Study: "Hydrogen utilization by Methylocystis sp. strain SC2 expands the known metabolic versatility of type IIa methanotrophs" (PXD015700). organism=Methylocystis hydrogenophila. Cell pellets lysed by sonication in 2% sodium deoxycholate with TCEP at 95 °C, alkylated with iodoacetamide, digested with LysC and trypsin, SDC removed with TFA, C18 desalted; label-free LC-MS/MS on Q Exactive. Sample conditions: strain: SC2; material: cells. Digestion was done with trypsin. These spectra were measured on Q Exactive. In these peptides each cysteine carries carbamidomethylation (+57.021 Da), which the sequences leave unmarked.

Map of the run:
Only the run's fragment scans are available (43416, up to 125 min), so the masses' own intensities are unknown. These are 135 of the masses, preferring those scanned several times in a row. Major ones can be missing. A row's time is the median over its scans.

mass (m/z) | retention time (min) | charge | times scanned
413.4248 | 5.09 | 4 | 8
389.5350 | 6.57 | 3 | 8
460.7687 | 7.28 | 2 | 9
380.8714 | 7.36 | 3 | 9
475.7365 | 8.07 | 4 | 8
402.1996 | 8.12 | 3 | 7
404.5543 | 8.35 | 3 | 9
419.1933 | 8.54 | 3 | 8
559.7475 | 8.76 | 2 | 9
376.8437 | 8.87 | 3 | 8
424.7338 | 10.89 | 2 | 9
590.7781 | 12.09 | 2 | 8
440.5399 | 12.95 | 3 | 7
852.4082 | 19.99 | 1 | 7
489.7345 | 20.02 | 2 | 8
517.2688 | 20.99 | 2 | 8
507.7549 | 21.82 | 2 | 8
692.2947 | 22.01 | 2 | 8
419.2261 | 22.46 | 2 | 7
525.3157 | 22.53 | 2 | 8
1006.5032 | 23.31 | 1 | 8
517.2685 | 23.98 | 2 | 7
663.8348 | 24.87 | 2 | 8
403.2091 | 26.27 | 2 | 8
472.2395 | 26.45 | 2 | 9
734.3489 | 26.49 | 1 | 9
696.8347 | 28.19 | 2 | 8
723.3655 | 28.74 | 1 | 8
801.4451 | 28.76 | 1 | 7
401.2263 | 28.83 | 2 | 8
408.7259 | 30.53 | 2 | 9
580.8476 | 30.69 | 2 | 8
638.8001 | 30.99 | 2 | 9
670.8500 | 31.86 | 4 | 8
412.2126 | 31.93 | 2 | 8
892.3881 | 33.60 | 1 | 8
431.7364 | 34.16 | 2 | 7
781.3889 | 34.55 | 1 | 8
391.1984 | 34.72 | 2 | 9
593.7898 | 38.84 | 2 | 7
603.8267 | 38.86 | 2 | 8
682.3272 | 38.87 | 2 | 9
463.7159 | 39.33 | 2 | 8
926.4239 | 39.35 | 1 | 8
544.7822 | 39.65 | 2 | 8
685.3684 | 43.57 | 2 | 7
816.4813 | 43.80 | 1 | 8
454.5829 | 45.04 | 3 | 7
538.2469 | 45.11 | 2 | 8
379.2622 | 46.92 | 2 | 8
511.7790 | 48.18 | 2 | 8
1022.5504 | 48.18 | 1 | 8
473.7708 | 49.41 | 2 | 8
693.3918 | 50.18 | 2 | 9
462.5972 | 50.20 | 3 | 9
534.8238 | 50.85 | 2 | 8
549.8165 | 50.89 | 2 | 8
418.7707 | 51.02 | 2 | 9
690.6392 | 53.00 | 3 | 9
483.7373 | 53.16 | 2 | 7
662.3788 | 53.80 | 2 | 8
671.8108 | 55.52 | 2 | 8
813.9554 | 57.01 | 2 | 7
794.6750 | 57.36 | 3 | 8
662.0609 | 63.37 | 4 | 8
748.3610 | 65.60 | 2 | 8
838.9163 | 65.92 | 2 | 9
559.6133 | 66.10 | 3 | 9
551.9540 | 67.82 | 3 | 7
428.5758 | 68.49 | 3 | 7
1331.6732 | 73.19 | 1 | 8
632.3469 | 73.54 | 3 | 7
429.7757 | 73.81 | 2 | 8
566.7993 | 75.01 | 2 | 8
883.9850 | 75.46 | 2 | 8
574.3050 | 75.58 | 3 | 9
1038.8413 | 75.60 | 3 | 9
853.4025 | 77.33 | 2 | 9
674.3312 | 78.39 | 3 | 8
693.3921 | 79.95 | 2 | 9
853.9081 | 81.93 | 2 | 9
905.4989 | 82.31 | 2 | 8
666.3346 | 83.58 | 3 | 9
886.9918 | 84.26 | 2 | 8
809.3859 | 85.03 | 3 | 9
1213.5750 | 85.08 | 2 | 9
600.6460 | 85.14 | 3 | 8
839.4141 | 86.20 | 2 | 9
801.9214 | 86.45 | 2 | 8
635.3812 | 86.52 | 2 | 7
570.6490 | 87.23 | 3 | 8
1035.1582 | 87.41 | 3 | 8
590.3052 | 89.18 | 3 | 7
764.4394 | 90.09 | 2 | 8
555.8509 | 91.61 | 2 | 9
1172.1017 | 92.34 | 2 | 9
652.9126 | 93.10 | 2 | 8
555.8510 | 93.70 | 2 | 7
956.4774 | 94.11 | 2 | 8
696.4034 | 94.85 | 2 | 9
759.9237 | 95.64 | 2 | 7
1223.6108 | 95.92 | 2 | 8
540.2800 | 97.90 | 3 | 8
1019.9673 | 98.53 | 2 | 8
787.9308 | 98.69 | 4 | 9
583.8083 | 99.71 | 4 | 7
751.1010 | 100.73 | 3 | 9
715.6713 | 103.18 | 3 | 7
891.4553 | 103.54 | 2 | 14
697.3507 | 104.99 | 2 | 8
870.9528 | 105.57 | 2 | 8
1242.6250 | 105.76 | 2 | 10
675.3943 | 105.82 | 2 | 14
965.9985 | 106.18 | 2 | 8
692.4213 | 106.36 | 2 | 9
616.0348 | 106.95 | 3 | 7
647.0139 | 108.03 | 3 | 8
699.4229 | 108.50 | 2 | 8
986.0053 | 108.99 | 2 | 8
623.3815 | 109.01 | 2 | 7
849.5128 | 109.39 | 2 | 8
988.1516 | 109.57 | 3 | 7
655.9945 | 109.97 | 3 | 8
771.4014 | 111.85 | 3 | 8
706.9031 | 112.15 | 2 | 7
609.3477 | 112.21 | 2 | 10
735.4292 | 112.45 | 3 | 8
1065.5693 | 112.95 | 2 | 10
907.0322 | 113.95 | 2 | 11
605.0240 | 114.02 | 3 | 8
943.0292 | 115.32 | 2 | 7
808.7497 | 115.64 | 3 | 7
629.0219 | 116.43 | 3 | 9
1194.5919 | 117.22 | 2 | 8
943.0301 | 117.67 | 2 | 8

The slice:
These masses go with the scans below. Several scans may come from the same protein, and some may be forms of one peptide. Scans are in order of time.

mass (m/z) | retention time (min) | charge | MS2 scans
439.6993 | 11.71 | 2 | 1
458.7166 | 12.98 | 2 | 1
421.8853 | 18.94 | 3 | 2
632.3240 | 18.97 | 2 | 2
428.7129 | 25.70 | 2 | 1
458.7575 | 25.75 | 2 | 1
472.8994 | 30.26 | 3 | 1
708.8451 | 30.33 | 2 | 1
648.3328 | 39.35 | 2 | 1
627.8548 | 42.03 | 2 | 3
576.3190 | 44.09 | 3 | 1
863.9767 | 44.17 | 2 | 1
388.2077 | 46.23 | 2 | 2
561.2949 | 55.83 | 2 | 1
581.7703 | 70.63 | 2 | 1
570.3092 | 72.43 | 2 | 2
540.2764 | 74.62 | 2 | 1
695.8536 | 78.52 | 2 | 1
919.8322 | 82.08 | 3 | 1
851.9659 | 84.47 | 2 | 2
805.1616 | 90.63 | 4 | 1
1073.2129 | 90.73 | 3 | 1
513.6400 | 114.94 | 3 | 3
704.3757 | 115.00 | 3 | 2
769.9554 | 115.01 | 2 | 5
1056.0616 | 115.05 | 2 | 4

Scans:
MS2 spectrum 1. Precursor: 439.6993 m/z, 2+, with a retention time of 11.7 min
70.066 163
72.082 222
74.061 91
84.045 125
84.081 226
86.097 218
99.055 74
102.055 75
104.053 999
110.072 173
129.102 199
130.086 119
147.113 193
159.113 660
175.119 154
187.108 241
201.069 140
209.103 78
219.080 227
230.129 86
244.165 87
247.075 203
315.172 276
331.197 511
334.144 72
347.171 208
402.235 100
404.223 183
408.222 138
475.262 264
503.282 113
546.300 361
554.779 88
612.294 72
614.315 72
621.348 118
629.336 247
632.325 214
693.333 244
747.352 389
Fragment ions:
147.113 → y1+ +K
331.197 → y3+ +PS
402.235 → y4+ +A
503.282 → y5+ +T
632.325 → y6+ +E
747.352 → y7+ +D
247.075 → b2+ +MD
129.102 → y1-H2O+
130.086 → y1-NH3+
614.315 → y6-H2O+
219.080 → a2+
70.066 → immonium P
74.061 → immonium T
84.045 → immonium E-H2O
84.081 → immonium K-NH3
102.055 → immonium E
104.053 → immonium M
Sequence: MDETAPSK (99%)
From: Acyl-CoA thioesterase 2 (EHO51_04635, A0A3G8M444, Methylocystis rosea)

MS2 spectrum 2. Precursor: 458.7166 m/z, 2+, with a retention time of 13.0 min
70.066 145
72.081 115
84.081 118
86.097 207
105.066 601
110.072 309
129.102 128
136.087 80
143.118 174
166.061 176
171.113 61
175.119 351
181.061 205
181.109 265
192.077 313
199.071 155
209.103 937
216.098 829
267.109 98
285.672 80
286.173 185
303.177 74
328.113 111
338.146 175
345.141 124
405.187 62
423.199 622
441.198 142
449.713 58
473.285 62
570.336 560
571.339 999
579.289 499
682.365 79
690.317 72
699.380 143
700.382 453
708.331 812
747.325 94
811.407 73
Fragment ions:
175.119 → y1+ +R
579.289 → y5+
708.331 → y6+ +E
423.199 → y7++ +H
209.103 → b2+ +AH
338.146 → b3+ +E
690.317 → y6-H2O+
181.109 → a2+
449.713 → precursor-H2O++
110.072 → immonium H
Sequence: AHEGFAER (98%)
From: M3 family oligoendopeptidase (F7D13_13040, A0ABX6EJC2, Methylocystis rosea)

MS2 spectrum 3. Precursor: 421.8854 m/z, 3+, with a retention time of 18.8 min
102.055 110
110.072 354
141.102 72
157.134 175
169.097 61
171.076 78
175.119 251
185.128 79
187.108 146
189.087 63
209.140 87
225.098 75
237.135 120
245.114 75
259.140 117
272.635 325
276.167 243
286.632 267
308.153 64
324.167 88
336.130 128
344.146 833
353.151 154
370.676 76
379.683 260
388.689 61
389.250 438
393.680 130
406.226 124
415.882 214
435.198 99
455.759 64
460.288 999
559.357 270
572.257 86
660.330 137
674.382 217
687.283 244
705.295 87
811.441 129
Fragment ions:
175.119 → y1+ +R
276.167 → y2+ +T
389.250 → y3+ +I
460.288 → y4+ +A
559.357 → y5+ +V
674.382 → y6+ +D
811.441 → y7+ +H
406.226 → y7++
455.759 → y8++ +V
705.295 → b6+
353.151 → b6++
259.140 → y2-NH3+
336.130 → b3-H2O+
435.198 → b4-H2O+
572.257 → b5-H2O+
286.632 → b5-H2O++
687.283 → b6-H2O+
344.146 → b6-H2O++
393.680 → b7-H2O++
102.055 → a1+
189.087 → a2+
415.882 → precursor-H2O+++
157.134 → internal AI-CO
185.128 → internal AI
209.140 → internal HV-CO
225.098 → internal SH
237.135 → internal HV
324.167 → internal SHV
110.072 → immonium H
Sequence: ESHVHDVAITR (99%)
From: Inosine-5'-monophosphate dehydrogenase (guaB, A0A3G8M4B4, Methylocystis rosea)

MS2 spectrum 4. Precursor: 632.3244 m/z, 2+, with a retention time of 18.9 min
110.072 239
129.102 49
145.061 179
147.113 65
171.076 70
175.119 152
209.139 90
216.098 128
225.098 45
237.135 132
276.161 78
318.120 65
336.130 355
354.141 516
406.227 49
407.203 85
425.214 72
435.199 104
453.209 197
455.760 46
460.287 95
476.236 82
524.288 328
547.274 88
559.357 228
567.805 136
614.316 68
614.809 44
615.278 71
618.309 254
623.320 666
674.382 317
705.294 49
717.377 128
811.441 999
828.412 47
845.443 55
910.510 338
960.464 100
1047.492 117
Same neutral mass as scan 3, in a different charge state and at about the same time. The peaks in common include that scan's b6+, y1+, y4+, y5+, y6+, y7+, y7++ and y8++.
Fragment ions:
175.119 → y1+ +R
460.287 → y4+ +AIT
559.357 → y5+ +V
674.382 → y6+ +D
811.441 → y7+ +H
406.227 → y7++
910.510 → y8+ +V
455.760 → y8++
524.288 → y9++ +H
567.805 → y10++ +S
354.141 → b3+ +ESH
453.209 → b4+ +V
705.294 → b6+ +HD
336.130 → b3-H2O+
435.199 → b4-H2O+
425.214 → a4+
623.320 → precursor-H2O++
209.139 → internal HV-CO
225.098 → internal SH
237.135 → internal HV
110.072 → immonium H
Sequence: ESHVHDVAITR (99%)
From: Inosine-5'-monophosphate dehydrogenase (guaB, A0A3G8M4B4, Methylocystis rosea)

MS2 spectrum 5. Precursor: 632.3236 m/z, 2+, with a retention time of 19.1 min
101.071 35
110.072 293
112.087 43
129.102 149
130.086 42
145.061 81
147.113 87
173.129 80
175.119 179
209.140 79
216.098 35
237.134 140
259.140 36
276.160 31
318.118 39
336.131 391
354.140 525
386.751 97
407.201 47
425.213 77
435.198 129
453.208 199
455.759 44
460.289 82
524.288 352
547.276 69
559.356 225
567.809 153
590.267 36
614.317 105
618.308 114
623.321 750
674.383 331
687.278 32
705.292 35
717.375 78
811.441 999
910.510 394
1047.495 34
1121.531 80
Same precursor as scan 4 and at about the same time. Shared peaks include that scan's y4+, y5+, y6+, y7+, y8+, y8++, y9++ and y10++.
Fragment ions:
175.119 → y1+ +R
460.289 → y4+ +AIT
559.356 → y5+ +V
674.383 → y6+ +D
811.441 → y7+ +H
910.510 → y8+ +V
455.759 → y8++
524.288 → y9++ +H
567.809 → y10++ +S
354.140 → b3+ +ESH
453.208 → b4+ +V
590.267 → b5+ +H
705.292 → b6+ +D
259.140 → y2-NH3+
336.131 → b3-H2O+
435.198 → b4-H2O+
687.278 → b6-H2O+
425.213 → a4+
623.321 → precursor-H2O++
209.140 → internal HV-CO
237.134 → internal HV
110.072 → immonium H
112.087 → immonium R-NH3
Sequence: ESHVHDVAITR (99%)
From: Inosine-5'-monophosphate dehydrogenase (guaB, A0A3G8M4B4, Methylocystis rosea)

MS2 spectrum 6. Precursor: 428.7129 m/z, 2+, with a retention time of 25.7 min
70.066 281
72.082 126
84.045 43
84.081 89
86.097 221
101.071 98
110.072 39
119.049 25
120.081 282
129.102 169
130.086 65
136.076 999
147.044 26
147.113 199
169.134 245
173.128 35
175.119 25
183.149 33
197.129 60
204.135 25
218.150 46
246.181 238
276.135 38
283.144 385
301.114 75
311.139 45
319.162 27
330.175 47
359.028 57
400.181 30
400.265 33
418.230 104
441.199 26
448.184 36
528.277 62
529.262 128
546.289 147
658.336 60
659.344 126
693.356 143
Fragment ions:
147.113 → y1+ +K
246.181 → y2+ +V
418.230 → y4+ +GD
546.289 → y5+ +Q
693.356 → y6+ +F
311.139 → b2+ +YF
129.102 → y1-H2O+
130.086 → y1-NH3+
528.277 → y5-H2O+
529.262 → y5-NH3+
283.144 → a2+
276.135 → internal FQ
301.114 → internal QGD
400.181 → internal QGDV
448.184 → internal FQGD
72.082 → immonium V
84.045 → immonium Q-NH3
84.081 → immonium K-NH3
101.071 → immonium Q
120.081 → immonium F
136.076 → immonium Y
Sequence: YFQGDVK (99%)
From: Inosine-5'-monophosphate dehydrogenase (guaB, A0A3G8M4B4, Methylocystis rosea)

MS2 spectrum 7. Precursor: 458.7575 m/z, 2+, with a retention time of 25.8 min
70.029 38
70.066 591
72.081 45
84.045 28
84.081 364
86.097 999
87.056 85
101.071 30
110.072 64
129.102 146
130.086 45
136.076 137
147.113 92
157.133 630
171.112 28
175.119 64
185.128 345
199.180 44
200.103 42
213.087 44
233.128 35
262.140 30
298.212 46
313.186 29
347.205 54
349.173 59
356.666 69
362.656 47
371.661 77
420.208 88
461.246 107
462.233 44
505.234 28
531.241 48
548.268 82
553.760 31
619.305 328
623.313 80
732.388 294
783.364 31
Fragment ions:
147.113 → y1+ +K
262.140 → y2+ +D
349.173 → y3+ +S
420.208 → y4+ +A
548.268 → y5+ +Q
619.305 → y6+ +A
732.388 → y7+ +I
185.128 → b2+ +AL
298.212 → b3+ +I
129.102 → y1-H2O+
130.086 → y1-NH3+
531.241 → y5-NH3+
157.133 → a2+
200.103 → internal AQ
313.186 → internal IAQ
84.045 → immonium Q-NH3
84.081 → immonium K-NH3
86.097 → immonium L/I
101.071 → immonium Q
Sequence: ALIAQASDK (99%)
From: M3 family oligoendopeptidase (F7D13_13040, A0ABX6EJC2, Methylocystis rosea)

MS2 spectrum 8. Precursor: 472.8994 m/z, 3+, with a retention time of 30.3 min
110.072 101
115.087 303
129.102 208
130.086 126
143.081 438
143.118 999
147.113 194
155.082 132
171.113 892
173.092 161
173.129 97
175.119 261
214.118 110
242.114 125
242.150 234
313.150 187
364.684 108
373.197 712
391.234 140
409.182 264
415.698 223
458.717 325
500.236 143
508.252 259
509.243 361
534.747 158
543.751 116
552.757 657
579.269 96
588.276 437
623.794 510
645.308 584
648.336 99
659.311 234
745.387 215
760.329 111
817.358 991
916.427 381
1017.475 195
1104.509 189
Fragment ions:
175.119 → y1+ +R
508.252 → y4+ +GFE
645.308 → y5+ +H
817.358 → y7+ +GD
409.182 → y7++
916.427 → y8+ +V
458.717 → y8++
1017.475 → y9+ +T
509.243 → y9++
1104.509 → y10+ +S
552.757 → y10++
588.276 → y11++ +A
623.794 → y12++ +A
659.311 → y13++ +A
171.113 → b2+ +VA
242.150 → b3+ +A
500.236 → y9-H2O++
543.751 → y10-H2O++
579.269 → y11-H2O++
143.118 → a2+
115.087 → internal AA-CO
143.081 → internal AA
214.118 → internal AAA
110.072 → immonium H
Sequence: VAAASTVGDHGFER (99%)
From: Inosine-5'-monophosphate dehydrogenase (guaB, A0A3G8M4B4, Methylocystis rosea)

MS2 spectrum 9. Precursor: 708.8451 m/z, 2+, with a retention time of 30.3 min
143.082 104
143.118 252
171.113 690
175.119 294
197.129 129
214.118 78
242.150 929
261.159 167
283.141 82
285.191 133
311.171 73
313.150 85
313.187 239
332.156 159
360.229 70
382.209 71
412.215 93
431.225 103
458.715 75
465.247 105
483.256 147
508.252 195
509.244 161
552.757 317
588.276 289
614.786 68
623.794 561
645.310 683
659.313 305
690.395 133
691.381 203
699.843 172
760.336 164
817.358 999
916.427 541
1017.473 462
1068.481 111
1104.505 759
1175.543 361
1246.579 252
Same neutral mass as scan 8, at another charge and at about the same time. The peaks in common include that scan's y8++, y9+, y9++, y10+, y10++, y11++, y12++ and y13++.
Fragment ions:
175.119 → y1+ +R
508.252 → y4+ +GFE
645.310 → y5+ +H
760.336 → y6+ +D
817.358 → y7+ +G
916.427 → y8+ +V
458.715 → y8++
1017.473 → y9+ +T
509.244 → y9++
1104.505 → y10+ +S
552.757 → y10++
1175.543 → y11+ +A
588.276 → y11++
1246.579 → y12+ +A
623.794 → y12++
659.313 → y13++ +A
171.113 → b2+ +VA
242.150 → b3+ +A
313.187 → b4+ +A
614.786 → y12-H2O++
382.209 → b5-H2O+
483.256 → b6-H2O+
143.118 → a2+
285.191 → a4+
699.843 → precursor-H2O++
143.082 → internal AA
214.118 → internal AAA
Sequence: VAAASTVGDHGFER (99%)
From: Inosine-5'-monophosphate dehydrogenase (guaB, A0A3G8M4B4, Methylocystis rosea)

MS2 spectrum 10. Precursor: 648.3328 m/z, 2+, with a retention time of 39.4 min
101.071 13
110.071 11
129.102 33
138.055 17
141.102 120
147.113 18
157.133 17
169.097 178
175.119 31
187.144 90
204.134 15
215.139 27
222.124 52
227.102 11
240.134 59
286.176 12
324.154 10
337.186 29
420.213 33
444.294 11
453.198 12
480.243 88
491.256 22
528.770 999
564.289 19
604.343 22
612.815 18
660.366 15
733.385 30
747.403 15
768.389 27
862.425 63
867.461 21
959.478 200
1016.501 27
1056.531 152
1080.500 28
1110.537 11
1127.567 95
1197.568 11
Fragment ions:
175.119 → y1+ +R
491.256 → y5+
604.343 → y6+ +I
733.385 → y7+ +E
862.425 → y8+ +E
959.478 → y9+ +P
480.243 → y9++
1056.531 → y10+ +P
528.770 → y10++
1127.567 → y11+ +A
564.289 → y11++
612.815 → y12++ +P
169.097 → b2+ +AP
240.134 → b3+ +A
337.186 → b4+ +P
1110.537 → y11-NH3+
222.124 → b3-H2O+
1016.501 → b11-H2O+
141.102 → a2+
227.102 → internal PE
324.154 → internal PPE
453.198 → internal PPEE
Sequence: APAPPEEIASASR (99%)
From: Nif-specific regulatory protein (nifA, A0ABX6EPA0, Methylocystis rosea)

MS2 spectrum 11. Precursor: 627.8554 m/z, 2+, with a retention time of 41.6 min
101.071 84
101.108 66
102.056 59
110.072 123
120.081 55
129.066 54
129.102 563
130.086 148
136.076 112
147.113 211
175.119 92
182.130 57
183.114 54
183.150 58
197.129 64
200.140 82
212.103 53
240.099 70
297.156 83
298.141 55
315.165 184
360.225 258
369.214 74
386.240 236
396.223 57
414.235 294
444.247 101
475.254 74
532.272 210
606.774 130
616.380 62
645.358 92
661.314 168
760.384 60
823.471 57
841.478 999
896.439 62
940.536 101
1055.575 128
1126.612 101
Fragment ions:
147.113 → y1+ +K
360.225 → y4+ +GGV
475.254 → y5+ +D
532.272 → y6+ +G
645.358 → y7+ +I
841.478 → y9+ +PV
1055.575 → y11+ +DV
1126.612 → y12+ +A
200.140 → b2+ +KA
315.165 → b3+ +D
414.235 → b4+ +V
129.102 → y1-H2O+
130.086 → y1-NH3+
823.471 → y9-H2O+
182.130 → b2-H2O+
183.114 → b2-NH3+
297.156 → b3-H2O+
298.141 → b3-NH3+
396.223 → b4-H2O+
101.108 → a1+
386.240 → a4+
197.129 → internal VP
Sequence: KADVPVIGDGGVK (99%)
From: Inosine-5'-monophosphate dehydrogenase (guaB, A0A3G8M4B4, Methylocystis rosea)

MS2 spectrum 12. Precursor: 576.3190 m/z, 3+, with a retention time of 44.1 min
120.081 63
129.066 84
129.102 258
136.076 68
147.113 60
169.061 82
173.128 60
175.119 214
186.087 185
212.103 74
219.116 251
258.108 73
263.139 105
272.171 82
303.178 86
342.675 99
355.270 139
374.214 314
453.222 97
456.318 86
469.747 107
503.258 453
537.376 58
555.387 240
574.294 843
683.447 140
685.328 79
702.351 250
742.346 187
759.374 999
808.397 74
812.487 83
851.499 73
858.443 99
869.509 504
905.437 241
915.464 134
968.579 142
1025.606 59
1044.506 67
Fragment ions:
175.119 → y1+ +R
303.178 → y2+ +Q
374.214 → y3+ +A
503.258 → y4+ +E
574.294 → y5+ +A
702.351 → y6+ +Q
759.374 → y7+ +G
858.443 → y8+ +V
915.464 → y9+ +G
1044.506 → y10+ +E
355.270 → b3+ +K(me)LV
456.318 → b4+ +T
555.387 → b5+ +V
683.447 → b6+ +Q
812.487 → b7+ +E
869.509 → b8+ +G
968.579 → b9+ +V
1025.606 → b10+ +G
685.328 → y6-NH3+
342.675 → y6-H2O++
742.346 → y7-NH3+
537.376 → b5-H2O+
851.499 → b8-H2O+
186.087 → internal GQ
258.108 → internal QE
Sequence: K(me)LVTVQEGVGQAEAQR (50%)
From: Inosine-5'-monophosphate dehydrogenase (guaB, A0A3G8M4B4, Methylocystis rosea), if the peptide is right

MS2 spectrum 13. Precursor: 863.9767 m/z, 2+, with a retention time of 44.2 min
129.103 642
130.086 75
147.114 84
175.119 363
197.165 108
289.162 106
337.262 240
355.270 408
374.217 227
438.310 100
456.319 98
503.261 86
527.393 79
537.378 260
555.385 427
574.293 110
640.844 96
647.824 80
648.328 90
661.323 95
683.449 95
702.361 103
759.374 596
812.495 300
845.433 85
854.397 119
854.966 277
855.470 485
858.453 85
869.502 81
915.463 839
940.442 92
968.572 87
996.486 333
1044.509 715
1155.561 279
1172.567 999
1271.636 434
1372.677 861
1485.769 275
Fragment ions: none made
Sequence: no reliable match

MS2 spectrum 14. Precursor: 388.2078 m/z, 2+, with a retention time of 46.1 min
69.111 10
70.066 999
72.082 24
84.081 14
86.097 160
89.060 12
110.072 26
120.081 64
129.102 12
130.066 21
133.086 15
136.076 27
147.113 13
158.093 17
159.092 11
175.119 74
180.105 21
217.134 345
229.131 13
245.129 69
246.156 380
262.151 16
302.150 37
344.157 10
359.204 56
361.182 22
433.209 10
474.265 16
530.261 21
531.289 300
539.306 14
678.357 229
Fragment ions:
175.119 → y1+ +R
246.156 → y2+ +A
361.182 → y3+ +D
474.265 → y4+ +L
531.289 → y5+ +G
678.357 → y6+ +F
245.129 → b2+ +PF
302.150 → b3+ +G
530.261 → b5+ +LD
158.093 → y1-NH3+
229.131 → y2-NH3+
344.157 → y3-NH3+
217.134 → a2+
433.209 → internal FGLD
70.066 → immonium P
86.097 → immonium L/I
120.081 → immonium F
Sequence: PFGLDAR (99%)
From: M3 family oligoendopeptidase (F7D13_13040, A0ABX6EJC2, Methylocystis rosea)

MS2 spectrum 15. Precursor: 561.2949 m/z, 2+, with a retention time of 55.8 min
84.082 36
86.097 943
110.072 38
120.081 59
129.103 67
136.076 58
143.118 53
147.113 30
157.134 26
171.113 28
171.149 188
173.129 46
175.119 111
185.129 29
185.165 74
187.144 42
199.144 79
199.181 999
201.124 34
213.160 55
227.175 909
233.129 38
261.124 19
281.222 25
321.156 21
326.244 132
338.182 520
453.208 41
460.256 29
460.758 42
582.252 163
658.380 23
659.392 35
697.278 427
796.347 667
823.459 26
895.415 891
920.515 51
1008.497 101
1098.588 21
Fragment ions:
175.119 → y1+ +R
338.182 → y2+ +Y
453.208 → y3+ +D
582.252 → y4+ +E
697.278 → y5+ +D
796.347 → y6+ +V
895.415 → y7+ +V
1008.497 → y8+ +L
227.175 → b2+ +LL
326.244 → b3+ +V
321.156 → y2-NH3+
199.181 → a2+
171.149 → internal VV-CO
185.165 → internal LV-CO
199.144 → internal VV
213.160 → internal LV
86.097 → immonium L/I
136.076 → immonium Y
Sequence: LLVVDEDYR (99%)
From: Inosine-5'-monophosphate dehydrogenase (guaB, A0A3G8M4B4, Methylocystis rosea)

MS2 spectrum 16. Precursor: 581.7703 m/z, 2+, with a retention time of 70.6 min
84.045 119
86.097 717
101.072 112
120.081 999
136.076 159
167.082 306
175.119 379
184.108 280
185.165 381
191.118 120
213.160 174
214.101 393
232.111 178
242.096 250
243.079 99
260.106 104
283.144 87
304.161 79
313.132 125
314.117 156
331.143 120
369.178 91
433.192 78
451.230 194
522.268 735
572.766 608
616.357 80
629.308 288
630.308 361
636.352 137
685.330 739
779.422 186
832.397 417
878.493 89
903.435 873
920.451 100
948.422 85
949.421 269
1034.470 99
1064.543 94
Fragment ions:
175.119 → y1+ +R
304.161 → y2+ +E
451.230 → y3+ +F
522.268 → y4+ +A
685.330 → y5+ +Y
832.397 → y6+ +F
903.435 → y7+ +A
1034.470 → y8+ +M
260.106 → b2+ +QM
331.143 → b3+ +A
242.096 → b2-H2O+
243.079 → b2-NH3+
313.132 → b3-H2O+
314.117 → b3-NH3+
101.072 → a1+
232.111 → a2+
572.766 → precursor-H2O++
84.045 → immonium E-H2O
120.081 → immonium F
136.076 → immonium Y
Sequence: QMAFYAFER (99%)
From: M3 family oligoendopeptidase (F7D13_13040, A0ABX6EJC2, Methylocystis rosea)

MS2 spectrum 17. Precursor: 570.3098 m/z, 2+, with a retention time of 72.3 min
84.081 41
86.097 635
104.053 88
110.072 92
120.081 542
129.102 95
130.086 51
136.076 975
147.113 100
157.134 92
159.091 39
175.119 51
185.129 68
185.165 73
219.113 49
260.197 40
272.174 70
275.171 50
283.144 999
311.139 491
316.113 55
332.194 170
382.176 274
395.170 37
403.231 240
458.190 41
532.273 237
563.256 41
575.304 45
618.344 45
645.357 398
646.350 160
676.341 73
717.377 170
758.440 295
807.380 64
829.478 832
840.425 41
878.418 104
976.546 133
Fragment ions:
147.113 → y1+ +K
275.171 → y3+ +GA
332.194 → y4+ +G
403.231 → y5+ +A
532.273 → y6+ +E
645.357 → y7+ +L
758.440 → y8+ +L
829.478 → y9+ +A
976.546 → y10+ +F
311.139 → b2+ +YF
382.176 → b3+ +A
129.102 → y1-H2O+
130.086 → y1-NH3+
283.144 → a2+
157.134 → internal AL-CO
185.129 → internal AL
219.113 → internal FA
84.081 → immonium K-NH3
86.097 → immonium L/I
120.081 → immonium F
136.076 → immonium Y
Sequence: YFALLEAGGAK (99%)
From: M3 family oligoendopeptidase (F7D13_13040, A0ABX6EJC2, Methylocystis rosea)

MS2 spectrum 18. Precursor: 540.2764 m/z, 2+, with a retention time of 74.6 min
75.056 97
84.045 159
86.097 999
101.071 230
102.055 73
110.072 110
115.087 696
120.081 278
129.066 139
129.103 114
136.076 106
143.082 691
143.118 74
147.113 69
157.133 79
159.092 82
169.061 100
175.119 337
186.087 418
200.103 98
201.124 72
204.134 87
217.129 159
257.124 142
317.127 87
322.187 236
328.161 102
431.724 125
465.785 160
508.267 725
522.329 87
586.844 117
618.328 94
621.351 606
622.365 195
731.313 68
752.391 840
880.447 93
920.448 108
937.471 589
Fragment ions:
175.119 → y1+ +R
322.187 → y2+ +F
508.267 → y3+ +W
621.351 → y4+ +I
752.391 → y5+ +M
880.447 → y6+ +Q
937.471 → y7+ +G
143.082 → b2+ +AA
200.103 → b3+ +G
328.161 → b4+ +Q
920.448 → y7-NH3+
115.087 → a2+
129.066 → internal AG
186.087 → internal GQ
257.124 → internal AGQ
317.127 → internal GQM
84.045 → immonium Q-NH3
86.097 → immonium L/I
101.071 → immonium Q
120.081 → immonium F
159.092 → immonium W
Sequence: AAGQMIWFR (99%)
From: Acyl-CoA thioesterase 2 (EHO51_04635, A0A3G8M444, Methylocystis rosea)

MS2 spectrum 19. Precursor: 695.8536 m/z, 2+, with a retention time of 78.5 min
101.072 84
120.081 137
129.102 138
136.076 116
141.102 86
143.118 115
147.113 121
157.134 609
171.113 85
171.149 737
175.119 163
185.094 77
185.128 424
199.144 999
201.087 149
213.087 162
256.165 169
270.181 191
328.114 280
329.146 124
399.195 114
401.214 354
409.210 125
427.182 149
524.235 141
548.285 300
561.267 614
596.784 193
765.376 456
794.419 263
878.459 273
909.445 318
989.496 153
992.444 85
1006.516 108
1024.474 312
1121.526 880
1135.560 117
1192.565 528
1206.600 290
Fragment ions:
175.119 → y1+ +R
401.214 → y3+ +PE
548.285 → y4+ +F
794.419 → y6+ +VF
909.445 → y7+ +D
1024.474 → y8+ +D
1121.526 → y9+ +P
561.267 → y9++
1192.565 → y10+ +A
596.784 → y10++
199.144 → b2+ +VV
270.181 → b3+ +A
171.149 → a2+
143.118 → internal VA-CO
171.113 → internal VA
185.094 → internal PD-CO
213.087 → internal PD
328.114 → internal PDD
427.182 → internal PDDV
120.081 → immonium F
Sequence: VVAPDDVFFPER (99%)
From: Acyl-CoA thioesterase 2 (EHO51_04635, A0A3G8M444, Methylocystis rosea)

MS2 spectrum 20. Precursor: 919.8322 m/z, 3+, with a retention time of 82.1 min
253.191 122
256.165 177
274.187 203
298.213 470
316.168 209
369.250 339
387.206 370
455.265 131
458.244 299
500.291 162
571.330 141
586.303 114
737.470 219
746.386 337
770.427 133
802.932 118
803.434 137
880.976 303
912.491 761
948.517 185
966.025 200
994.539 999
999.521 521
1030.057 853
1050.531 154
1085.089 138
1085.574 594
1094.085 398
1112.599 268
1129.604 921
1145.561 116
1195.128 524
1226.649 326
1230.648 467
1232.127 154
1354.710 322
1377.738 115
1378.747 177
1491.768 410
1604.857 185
Fragment ions:
274.187 → y2+ +VR
912.491 → y9+
999.521 → y10+ +S
1112.599 → y11+ +L
1226.649 → y12+ +N
1354.710 → y13+ +Q
1491.768 → y14+ +H
746.386 → y14++
1604.857 → y15+ +I
802.932 → y15++
880.976 → y17++ +GV
966.025 → y19++ +GI
994.539 → y20++ +G
1030.057 → y21++ +A
1094.085 → y22++ +Q
1129.604 → y23++ +A
1195.128 → y24++ +M
1230.648 → y25++ +A
298.213 → b3+ +LAI
369.250 → b4+ +A
500.291 → b5+ +M
571.330 → b6+ +A
770.427 → b8+ +QA
1085.089 → y22-H2O++
1085.574 → y22-NH3++
256.165 → internal AIA
316.168 → internal IAM
387.206 → internal AIAM
803.434 → y15++ 13C
Sequence: LAIAMAQAGGIGVIHQNLSPAAQAAEVR (99%)
From: Inosine-5'-monophosphate dehydrogenase (guaB, A0A3G8M4B4, Methylocystis rosea)

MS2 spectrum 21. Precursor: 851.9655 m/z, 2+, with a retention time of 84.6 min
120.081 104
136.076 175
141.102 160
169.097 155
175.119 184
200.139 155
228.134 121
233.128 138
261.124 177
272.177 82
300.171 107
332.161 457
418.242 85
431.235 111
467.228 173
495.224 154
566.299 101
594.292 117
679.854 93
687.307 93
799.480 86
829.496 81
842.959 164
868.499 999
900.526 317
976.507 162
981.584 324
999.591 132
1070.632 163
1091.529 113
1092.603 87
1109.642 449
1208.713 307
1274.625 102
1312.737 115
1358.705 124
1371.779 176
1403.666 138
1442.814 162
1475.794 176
Fragment ions:
175.119 → y1+ +R
418.242 → y4+ +AAT
829.496 → y8+
900.526 → y9+ +A
999.591 → y10+ +V
1070.632 → y11+ +A
1312.737 → y14+ +GGQ
1475.794 → y15+ +Y
228.134 → b2+ +QV
981.584 → y10-H2O+
687.307 → b7-NH3+
200.139 → a2+
842.959 → precursor-H2O++
136.076 → immonium Y
Sequence: QVYGGQAVAQALVAATR (99%)
From: Acyl-CoA thioesterase 2 (EHO51_04635, A0A3G8M444, Methylocystis rosea)
Likely interfering peptide: YPAYVQLPNNLGVVR, charge 2, m/z 851.97; its peaks: b2+ 261.124, b3+ 332.161, b4+ 495.224, b5+ 594.292, y8+ 868.499, y10+ 1109.642, y11+ 1208.713, y12+ 1371.779, y13+ 1442.814

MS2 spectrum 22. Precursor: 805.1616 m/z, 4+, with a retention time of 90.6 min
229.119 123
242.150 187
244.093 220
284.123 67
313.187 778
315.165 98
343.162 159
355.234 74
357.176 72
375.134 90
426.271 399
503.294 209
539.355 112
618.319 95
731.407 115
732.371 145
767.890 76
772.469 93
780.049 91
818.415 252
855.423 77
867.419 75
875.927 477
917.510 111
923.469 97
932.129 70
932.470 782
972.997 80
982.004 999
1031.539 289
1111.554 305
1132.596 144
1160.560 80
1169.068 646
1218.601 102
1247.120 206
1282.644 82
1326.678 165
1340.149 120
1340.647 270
Fragment ions:
503.294 → y4+
618.319 → y5+ +D
731.407 → y6+ +I
917.510 → y8+ +SV
1132.596 → y10+ +SQ
1326.678 → y12+ +GH
732.371 → y13++ +H
767.890 → y14++ +A
818.415 → y15++ +T
875.927 → y16++ +D
932.470 → y17++ +I
982.004 → y18++ +V
1031.539 → y19++ +V
1111.554 → y20++ +C
1169.068 → y21++ +D
1218.601 → y22++ +V
1247.120 → y23++ +G
855.423 → y24+++ +A
1340.149 → y25++ +D
313.187 → b3+ +ALQ
426.271 → b4+ +L
539.355 → b5+ +I
867.419 → y16-NH3++
923.469 → y17-H2O++
972.997 → y18-H2O++
1160.560 → y21-NH3++
229.119 → internal ID
242.150 → internal LQ
244.093 → internal DQ
315.165 → internal QSV
343.162 → internal DQV
355.234 → internal LQL
357.176 → internal IDQ
375.134 → internal VDC
1340.647 → y25++ 13C
Sequence: ALQLIDAGVDCVVIDTAHGHSQSVIDQVTR (99%)
From: Inosine-5'-monophosphate dehydrogenase (guaB, A0A3G8M4B4, Methylocystis rosea)

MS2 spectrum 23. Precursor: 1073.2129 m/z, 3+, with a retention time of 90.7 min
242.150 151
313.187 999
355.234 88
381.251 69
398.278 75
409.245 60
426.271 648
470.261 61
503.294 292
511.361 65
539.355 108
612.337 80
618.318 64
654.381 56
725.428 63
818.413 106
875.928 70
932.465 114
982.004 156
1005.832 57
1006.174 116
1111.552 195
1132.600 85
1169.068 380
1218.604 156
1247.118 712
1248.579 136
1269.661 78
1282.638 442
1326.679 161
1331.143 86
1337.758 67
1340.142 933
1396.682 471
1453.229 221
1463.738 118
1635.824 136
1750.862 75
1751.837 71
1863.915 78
Same neutral mass as scan 22, at another charge and at about the same time. Shared peaks include scan 22's y16++, y17++, y18++, y20++, y21++, y22++, y23++ and y25++.
Fragment ions:
503.294 → y4+
618.318 → y5+ +D
1132.600 → y10+
1269.661 → y11+ +H
1326.679 → y12+ +G
1463.738 → y13+ +H
1635.824 → y15+ +TA
818.413 → y15++
1750.862 → y16+ +D
875.928 → y16++
1863.915 → y17+ +I
932.465 → y17++
982.004 → y18++ +V
1111.552 → y20++ +CV
1169.068 → y21++ +D
1218.604 → y22++ +V
1247.118 → y23++ +G
1282.638 → y24++ +A
1340.142 → y25++ +D
1396.682 → y26++ +I
1453.229 → y27++ +L
313.187 → b3+ +ALQ
426.271 → b4+ +L
539.355 → b5+ +I
654.381 → b6+ +D
725.428 → b7+ +A
1331.143 → y25-H2O++
409.245 → b4-NH3+
398.278 → a4+
511.361 → a5+
242.150 → internal LQ
355.234 → internal LQL
470.261 → internal QLID
Sequence: ALQLIDAGVDCVVIDTAHGHSQSVIDQVTR (99%)
From: Inosine-5'-monophosphate dehydrogenase (guaB, A0A3G8M4B4, Methylocystis rosea)

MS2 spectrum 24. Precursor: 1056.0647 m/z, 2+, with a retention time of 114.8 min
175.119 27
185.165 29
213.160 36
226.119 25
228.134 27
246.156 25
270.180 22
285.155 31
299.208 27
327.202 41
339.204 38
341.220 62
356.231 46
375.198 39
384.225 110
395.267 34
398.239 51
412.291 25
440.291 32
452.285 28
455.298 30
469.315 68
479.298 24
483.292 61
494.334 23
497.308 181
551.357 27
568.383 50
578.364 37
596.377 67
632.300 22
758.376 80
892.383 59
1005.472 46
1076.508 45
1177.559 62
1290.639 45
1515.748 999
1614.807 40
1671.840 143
Fragment ions:
175.119 → y1+ +R
246.156 → y2+ +A
375.198 → y3+ +E
632.300 → y6+ +AAD
892.383 → y8+ +ME
1005.472 → y9+ +I
1076.508 → y10+ +A
1177.559 → y11+ +T
1290.639 → y12+ +L
1515.748 → y14+ +PQ
758.376 → y14++
1614.807 → y15+ +V
1671.840 → y16+ +G
213.160 → b2+ +IV
341.220 → b4+ +AG
440.291 → b5+ +V
497.308 → b6+ +G
596.377 → b7+ +V
479.298 → b6-H2O+
578.364 → b7-H2O+
185.165 → a2+
412.291 → a5+
469.315 → a6+
568.383 → a7+
226.119 → internal PQ
228.134 → internal VAG
285.155 → internal AGVG
327.202 → internal VAGV
339.204 → internal PQL
Sequence: IVAGVGVPQLTAIMEAADEAR (99%)
From: Inosine-5'-monophosphate dehydrogenase (guaB, A0A3G8M4B4, Methylocystis rosea)

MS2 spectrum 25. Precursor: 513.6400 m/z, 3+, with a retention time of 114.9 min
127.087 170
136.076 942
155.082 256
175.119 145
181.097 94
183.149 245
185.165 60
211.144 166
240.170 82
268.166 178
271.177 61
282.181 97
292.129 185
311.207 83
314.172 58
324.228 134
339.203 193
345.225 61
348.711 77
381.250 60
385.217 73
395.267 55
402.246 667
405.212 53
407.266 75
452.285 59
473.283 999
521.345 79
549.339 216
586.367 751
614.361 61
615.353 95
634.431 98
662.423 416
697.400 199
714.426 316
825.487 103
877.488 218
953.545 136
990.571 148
Fragment ions:
175.119 → y1+ +R
345.225 → y3+ +GL
402.246 → y4+ +G
473.283 → y5+ +A
586.367 → y6+ +L
714.426 → y7+ +Q
877.488 → y8+ +Y
990.571 → y9+ +L
155.082 → b2+ +GP
268.166 → b3+ +I
339.203 → b4+ +A
549.339 → b6+ +PI
662.423 → b7+ +L
825.487 → b8+ +Y
953.545 → b9+ +Q
271.177 → y2-NH3+
385.217 → y4-NH3+
697.400 → y7-NH3+
127.087 → a2+
240.170 → a3+
311.207 → a4+
521.345 → a6+
634.431 → a7+
183.149 → internal PI-CO
211.144 → internal PI
282.181 → internal PIA
292.129 → internal YQ
324.228 → internal PIL
395.267 → internal IAPI
405.212 → internal LYQ
615.353 → internal PILYQ
136.076 → immonium Y
Sequence: GPIAPILYQLAGGLR (99%)
From: Inosine-5'-monophosphate dehydrogenase (guaB, A0A3G8M4B4, Methylocystis rosea)

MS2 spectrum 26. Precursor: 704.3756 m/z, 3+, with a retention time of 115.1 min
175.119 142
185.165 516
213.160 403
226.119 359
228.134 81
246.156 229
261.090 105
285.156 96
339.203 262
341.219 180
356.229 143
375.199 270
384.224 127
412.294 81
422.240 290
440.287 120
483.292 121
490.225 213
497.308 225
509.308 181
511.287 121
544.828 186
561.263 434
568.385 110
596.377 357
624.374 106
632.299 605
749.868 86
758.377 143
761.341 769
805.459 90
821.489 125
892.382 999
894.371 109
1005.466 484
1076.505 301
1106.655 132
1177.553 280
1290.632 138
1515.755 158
The same neutral mass as scan 24, at another charge and at about the same time. The peaks in common include that scan's y6+, y8+, y9+, y10+, y11+, y12+, y14+ and y14++.
Fragment ions:
175.119 → y1+ +R
246.156 → y2+ +A
375.199 → y3+ +E
490.225 → y4+ +D
561.263 → y5+ +A
632.299 → y6+ +A
761.341 → y7+ +E
892.382 → y8+ +M
1005.466 → y9+ +I
1076.505 → y10+ +A
1177.553 → y11+ +T
1290.632 → y12+ +L
1515.755 → y14+ +PQ
758.377 → y14++
213.160 → b2+ +IV
341.219 → b4+ +AG
440.287 → b5+ +V
497.308 → b6+ +G
596.377 → b7+ +V
821.489 → b9+ +PQ
1106.655 → b12+ +LTA
749.868 → y14-NH3++
185.165 → a2+
412.294 → a5+
568.385 → a7+
226.119 → internal PQ
228.134 → internal VAG
261.090 → internal ME
285.156 → internal AGVG
339.203 → internal PQL
511.287 → internal PQLTA
624.374 → internal PQLTAI
Sequence: IVAGVGVPQLTAIMEAADEAR (99%)
From: Inosine-5'-monophosphate dehydrogenase (guaB, A0A3G8M4B4, Methylocystis rosea)

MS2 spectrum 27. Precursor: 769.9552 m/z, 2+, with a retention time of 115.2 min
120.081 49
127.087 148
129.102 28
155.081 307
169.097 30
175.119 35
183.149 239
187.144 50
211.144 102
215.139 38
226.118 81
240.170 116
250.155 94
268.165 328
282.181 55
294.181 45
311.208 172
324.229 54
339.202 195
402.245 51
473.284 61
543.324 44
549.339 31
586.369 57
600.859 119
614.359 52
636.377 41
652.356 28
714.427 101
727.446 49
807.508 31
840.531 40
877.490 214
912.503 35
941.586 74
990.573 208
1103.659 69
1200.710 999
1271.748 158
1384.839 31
The same neutral mass as scan 25, at another charge and at about the same time. The peaks in common include scan 25's b6+, y1+, y4+, y5+, y6+, y7+, y8+ and y9+.
Fragment ions:
175.119 → y1+ +R
402.245 → y4+ +GGL
473.284 → y5+ +A
586.369 → y6+ +L
714.427 → y7+ +Q
877.490 → y8+ +Y
990.573 → y9+ +L
1103.659 → y10+ +I
1200.710 → y11+ +P
600.859 → y11++
1271.748 → y12+ +A
636.377 → y12++
1384.839 → y13+ +I
155.081 → b2+ +GP
268.165 → b3+ +I
339.202 → b4+ +A
549.339 → b6+ +PI
250.155 → b3-H2O+
127.087 → a2+
240.170 → a3+
311.208 → a4+
169.097 → internal AP
183.149 → internal PI-CO
211.144 → internal PI
282.181 → internal PIA
324.229 → internal PIL
Sequence: GPIAPILYQLAGGLR (99%)
From: Inosine-5'-monophosphate dehydrogenase (guaB, A0A3G8M4B4, Methylocystis rosea)

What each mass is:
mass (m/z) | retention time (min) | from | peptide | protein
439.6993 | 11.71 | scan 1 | MDETAPSK | Acyl-CoA thioesterase 2 (A0A3G8M444)
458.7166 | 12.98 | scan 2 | AHEGFAER | M3 family oligoendopeptidase (A0ABX6EJC2)
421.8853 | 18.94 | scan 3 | ESHVHDVAITR | guaB
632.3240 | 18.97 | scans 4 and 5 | ESHVHDVAITR | guaB
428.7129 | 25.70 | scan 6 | YFQGDVK | guaB
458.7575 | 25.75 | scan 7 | ALIAQASDK | M3 family oligoendopeptidase (A0ABX6EJC2)
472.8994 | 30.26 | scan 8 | VAAASTVGDHGFER | guaB
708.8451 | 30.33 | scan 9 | VAAASTVGDHGFER | guaB
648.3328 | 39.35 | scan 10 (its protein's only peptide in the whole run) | APAPPEEIASASR | nifA (rests on one peptide)
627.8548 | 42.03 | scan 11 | KADVPVIGDGGVK | guaB
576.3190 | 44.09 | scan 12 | K(me)LVTVQEGVGQAEAQR (only a guess) | guaB, if the peptide is right
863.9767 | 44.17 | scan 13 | not assigned | -
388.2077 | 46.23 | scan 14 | PFGLDAR | M3 family oligoendopeptidase (A0ABX6EJC2)
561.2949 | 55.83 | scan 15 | LLVVDEDYR | guaB
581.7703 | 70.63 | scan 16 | QMAFYAFER | M3 family oligoendopeptidase (A0ABX6EJC2)
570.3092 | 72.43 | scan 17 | YFALLEAGGAK | M3 family oligoendopeptidase (A0ABX6EJC2)
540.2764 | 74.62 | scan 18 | AAGQMIWFR | Acyl-CoA thioesterase 2 (A0A3G8M444)
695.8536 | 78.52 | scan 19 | VVAPDDVFFPER | Acyl-CoA thioesterase 2 (A0A3G8M444)
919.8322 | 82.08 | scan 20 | LAIAMAQAGGIGVIHQNLSPAAQAAEVR | guaB
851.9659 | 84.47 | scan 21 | QVYGGQAVAQALVAATR | Acyl-CoA thioesterase 2 (A0A3G8M444)
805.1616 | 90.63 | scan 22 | ALQLIDAGVDCVVIDTAHGHSQSVIDQVTR | guaB
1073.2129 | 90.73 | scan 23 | ALQLIDAGVDCVVIDTAHGHSQSVIDQVTR | guaB
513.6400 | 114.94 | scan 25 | GPIAPILYQLAGGLR | guaB
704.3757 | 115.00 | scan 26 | IVAGVGVPQLTAIMEAADEAR | guaB
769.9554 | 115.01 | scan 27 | GPIAPILYQLAGGLR | guaB
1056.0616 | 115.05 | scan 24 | IVAGVGVPQLTAIMEAADEAR | guaB

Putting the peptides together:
- Scans 1, 18, 19 and 21: 4 peptides of Acyl-CoA thioesterase 2 (EHO51_04635, A0A3G8M444, Methylocystis rosea). These scans cover residues 1-8, 34-50, 163-174 and 176-184 of its 291 residues.
- Scans 2, 7, 14, 16 and 17: 5 peptides of M3 family oligoendopeptidase (F7D13_13040, A0ABX6EJC2, Methylocystis rosea). These scans cover residues 443-451, 472-480, 555-573 and 581-587 of its 612 residues.
- Scans 3, 4, 5, 6, 8, 9, 11, 15, 20, 22, 23, 24, 25, 26 and 27: 9 peptides of Inosine-5'-monophosphate dehydrogenase (guaB, A0A3G8M4B4, Methylocystis rosea). These scans cover residues 60-87, 189-197, 226-269, 315-348, 408-414, 432-446 and 476-486 of its 495 residues. Scan 12 may belong here too.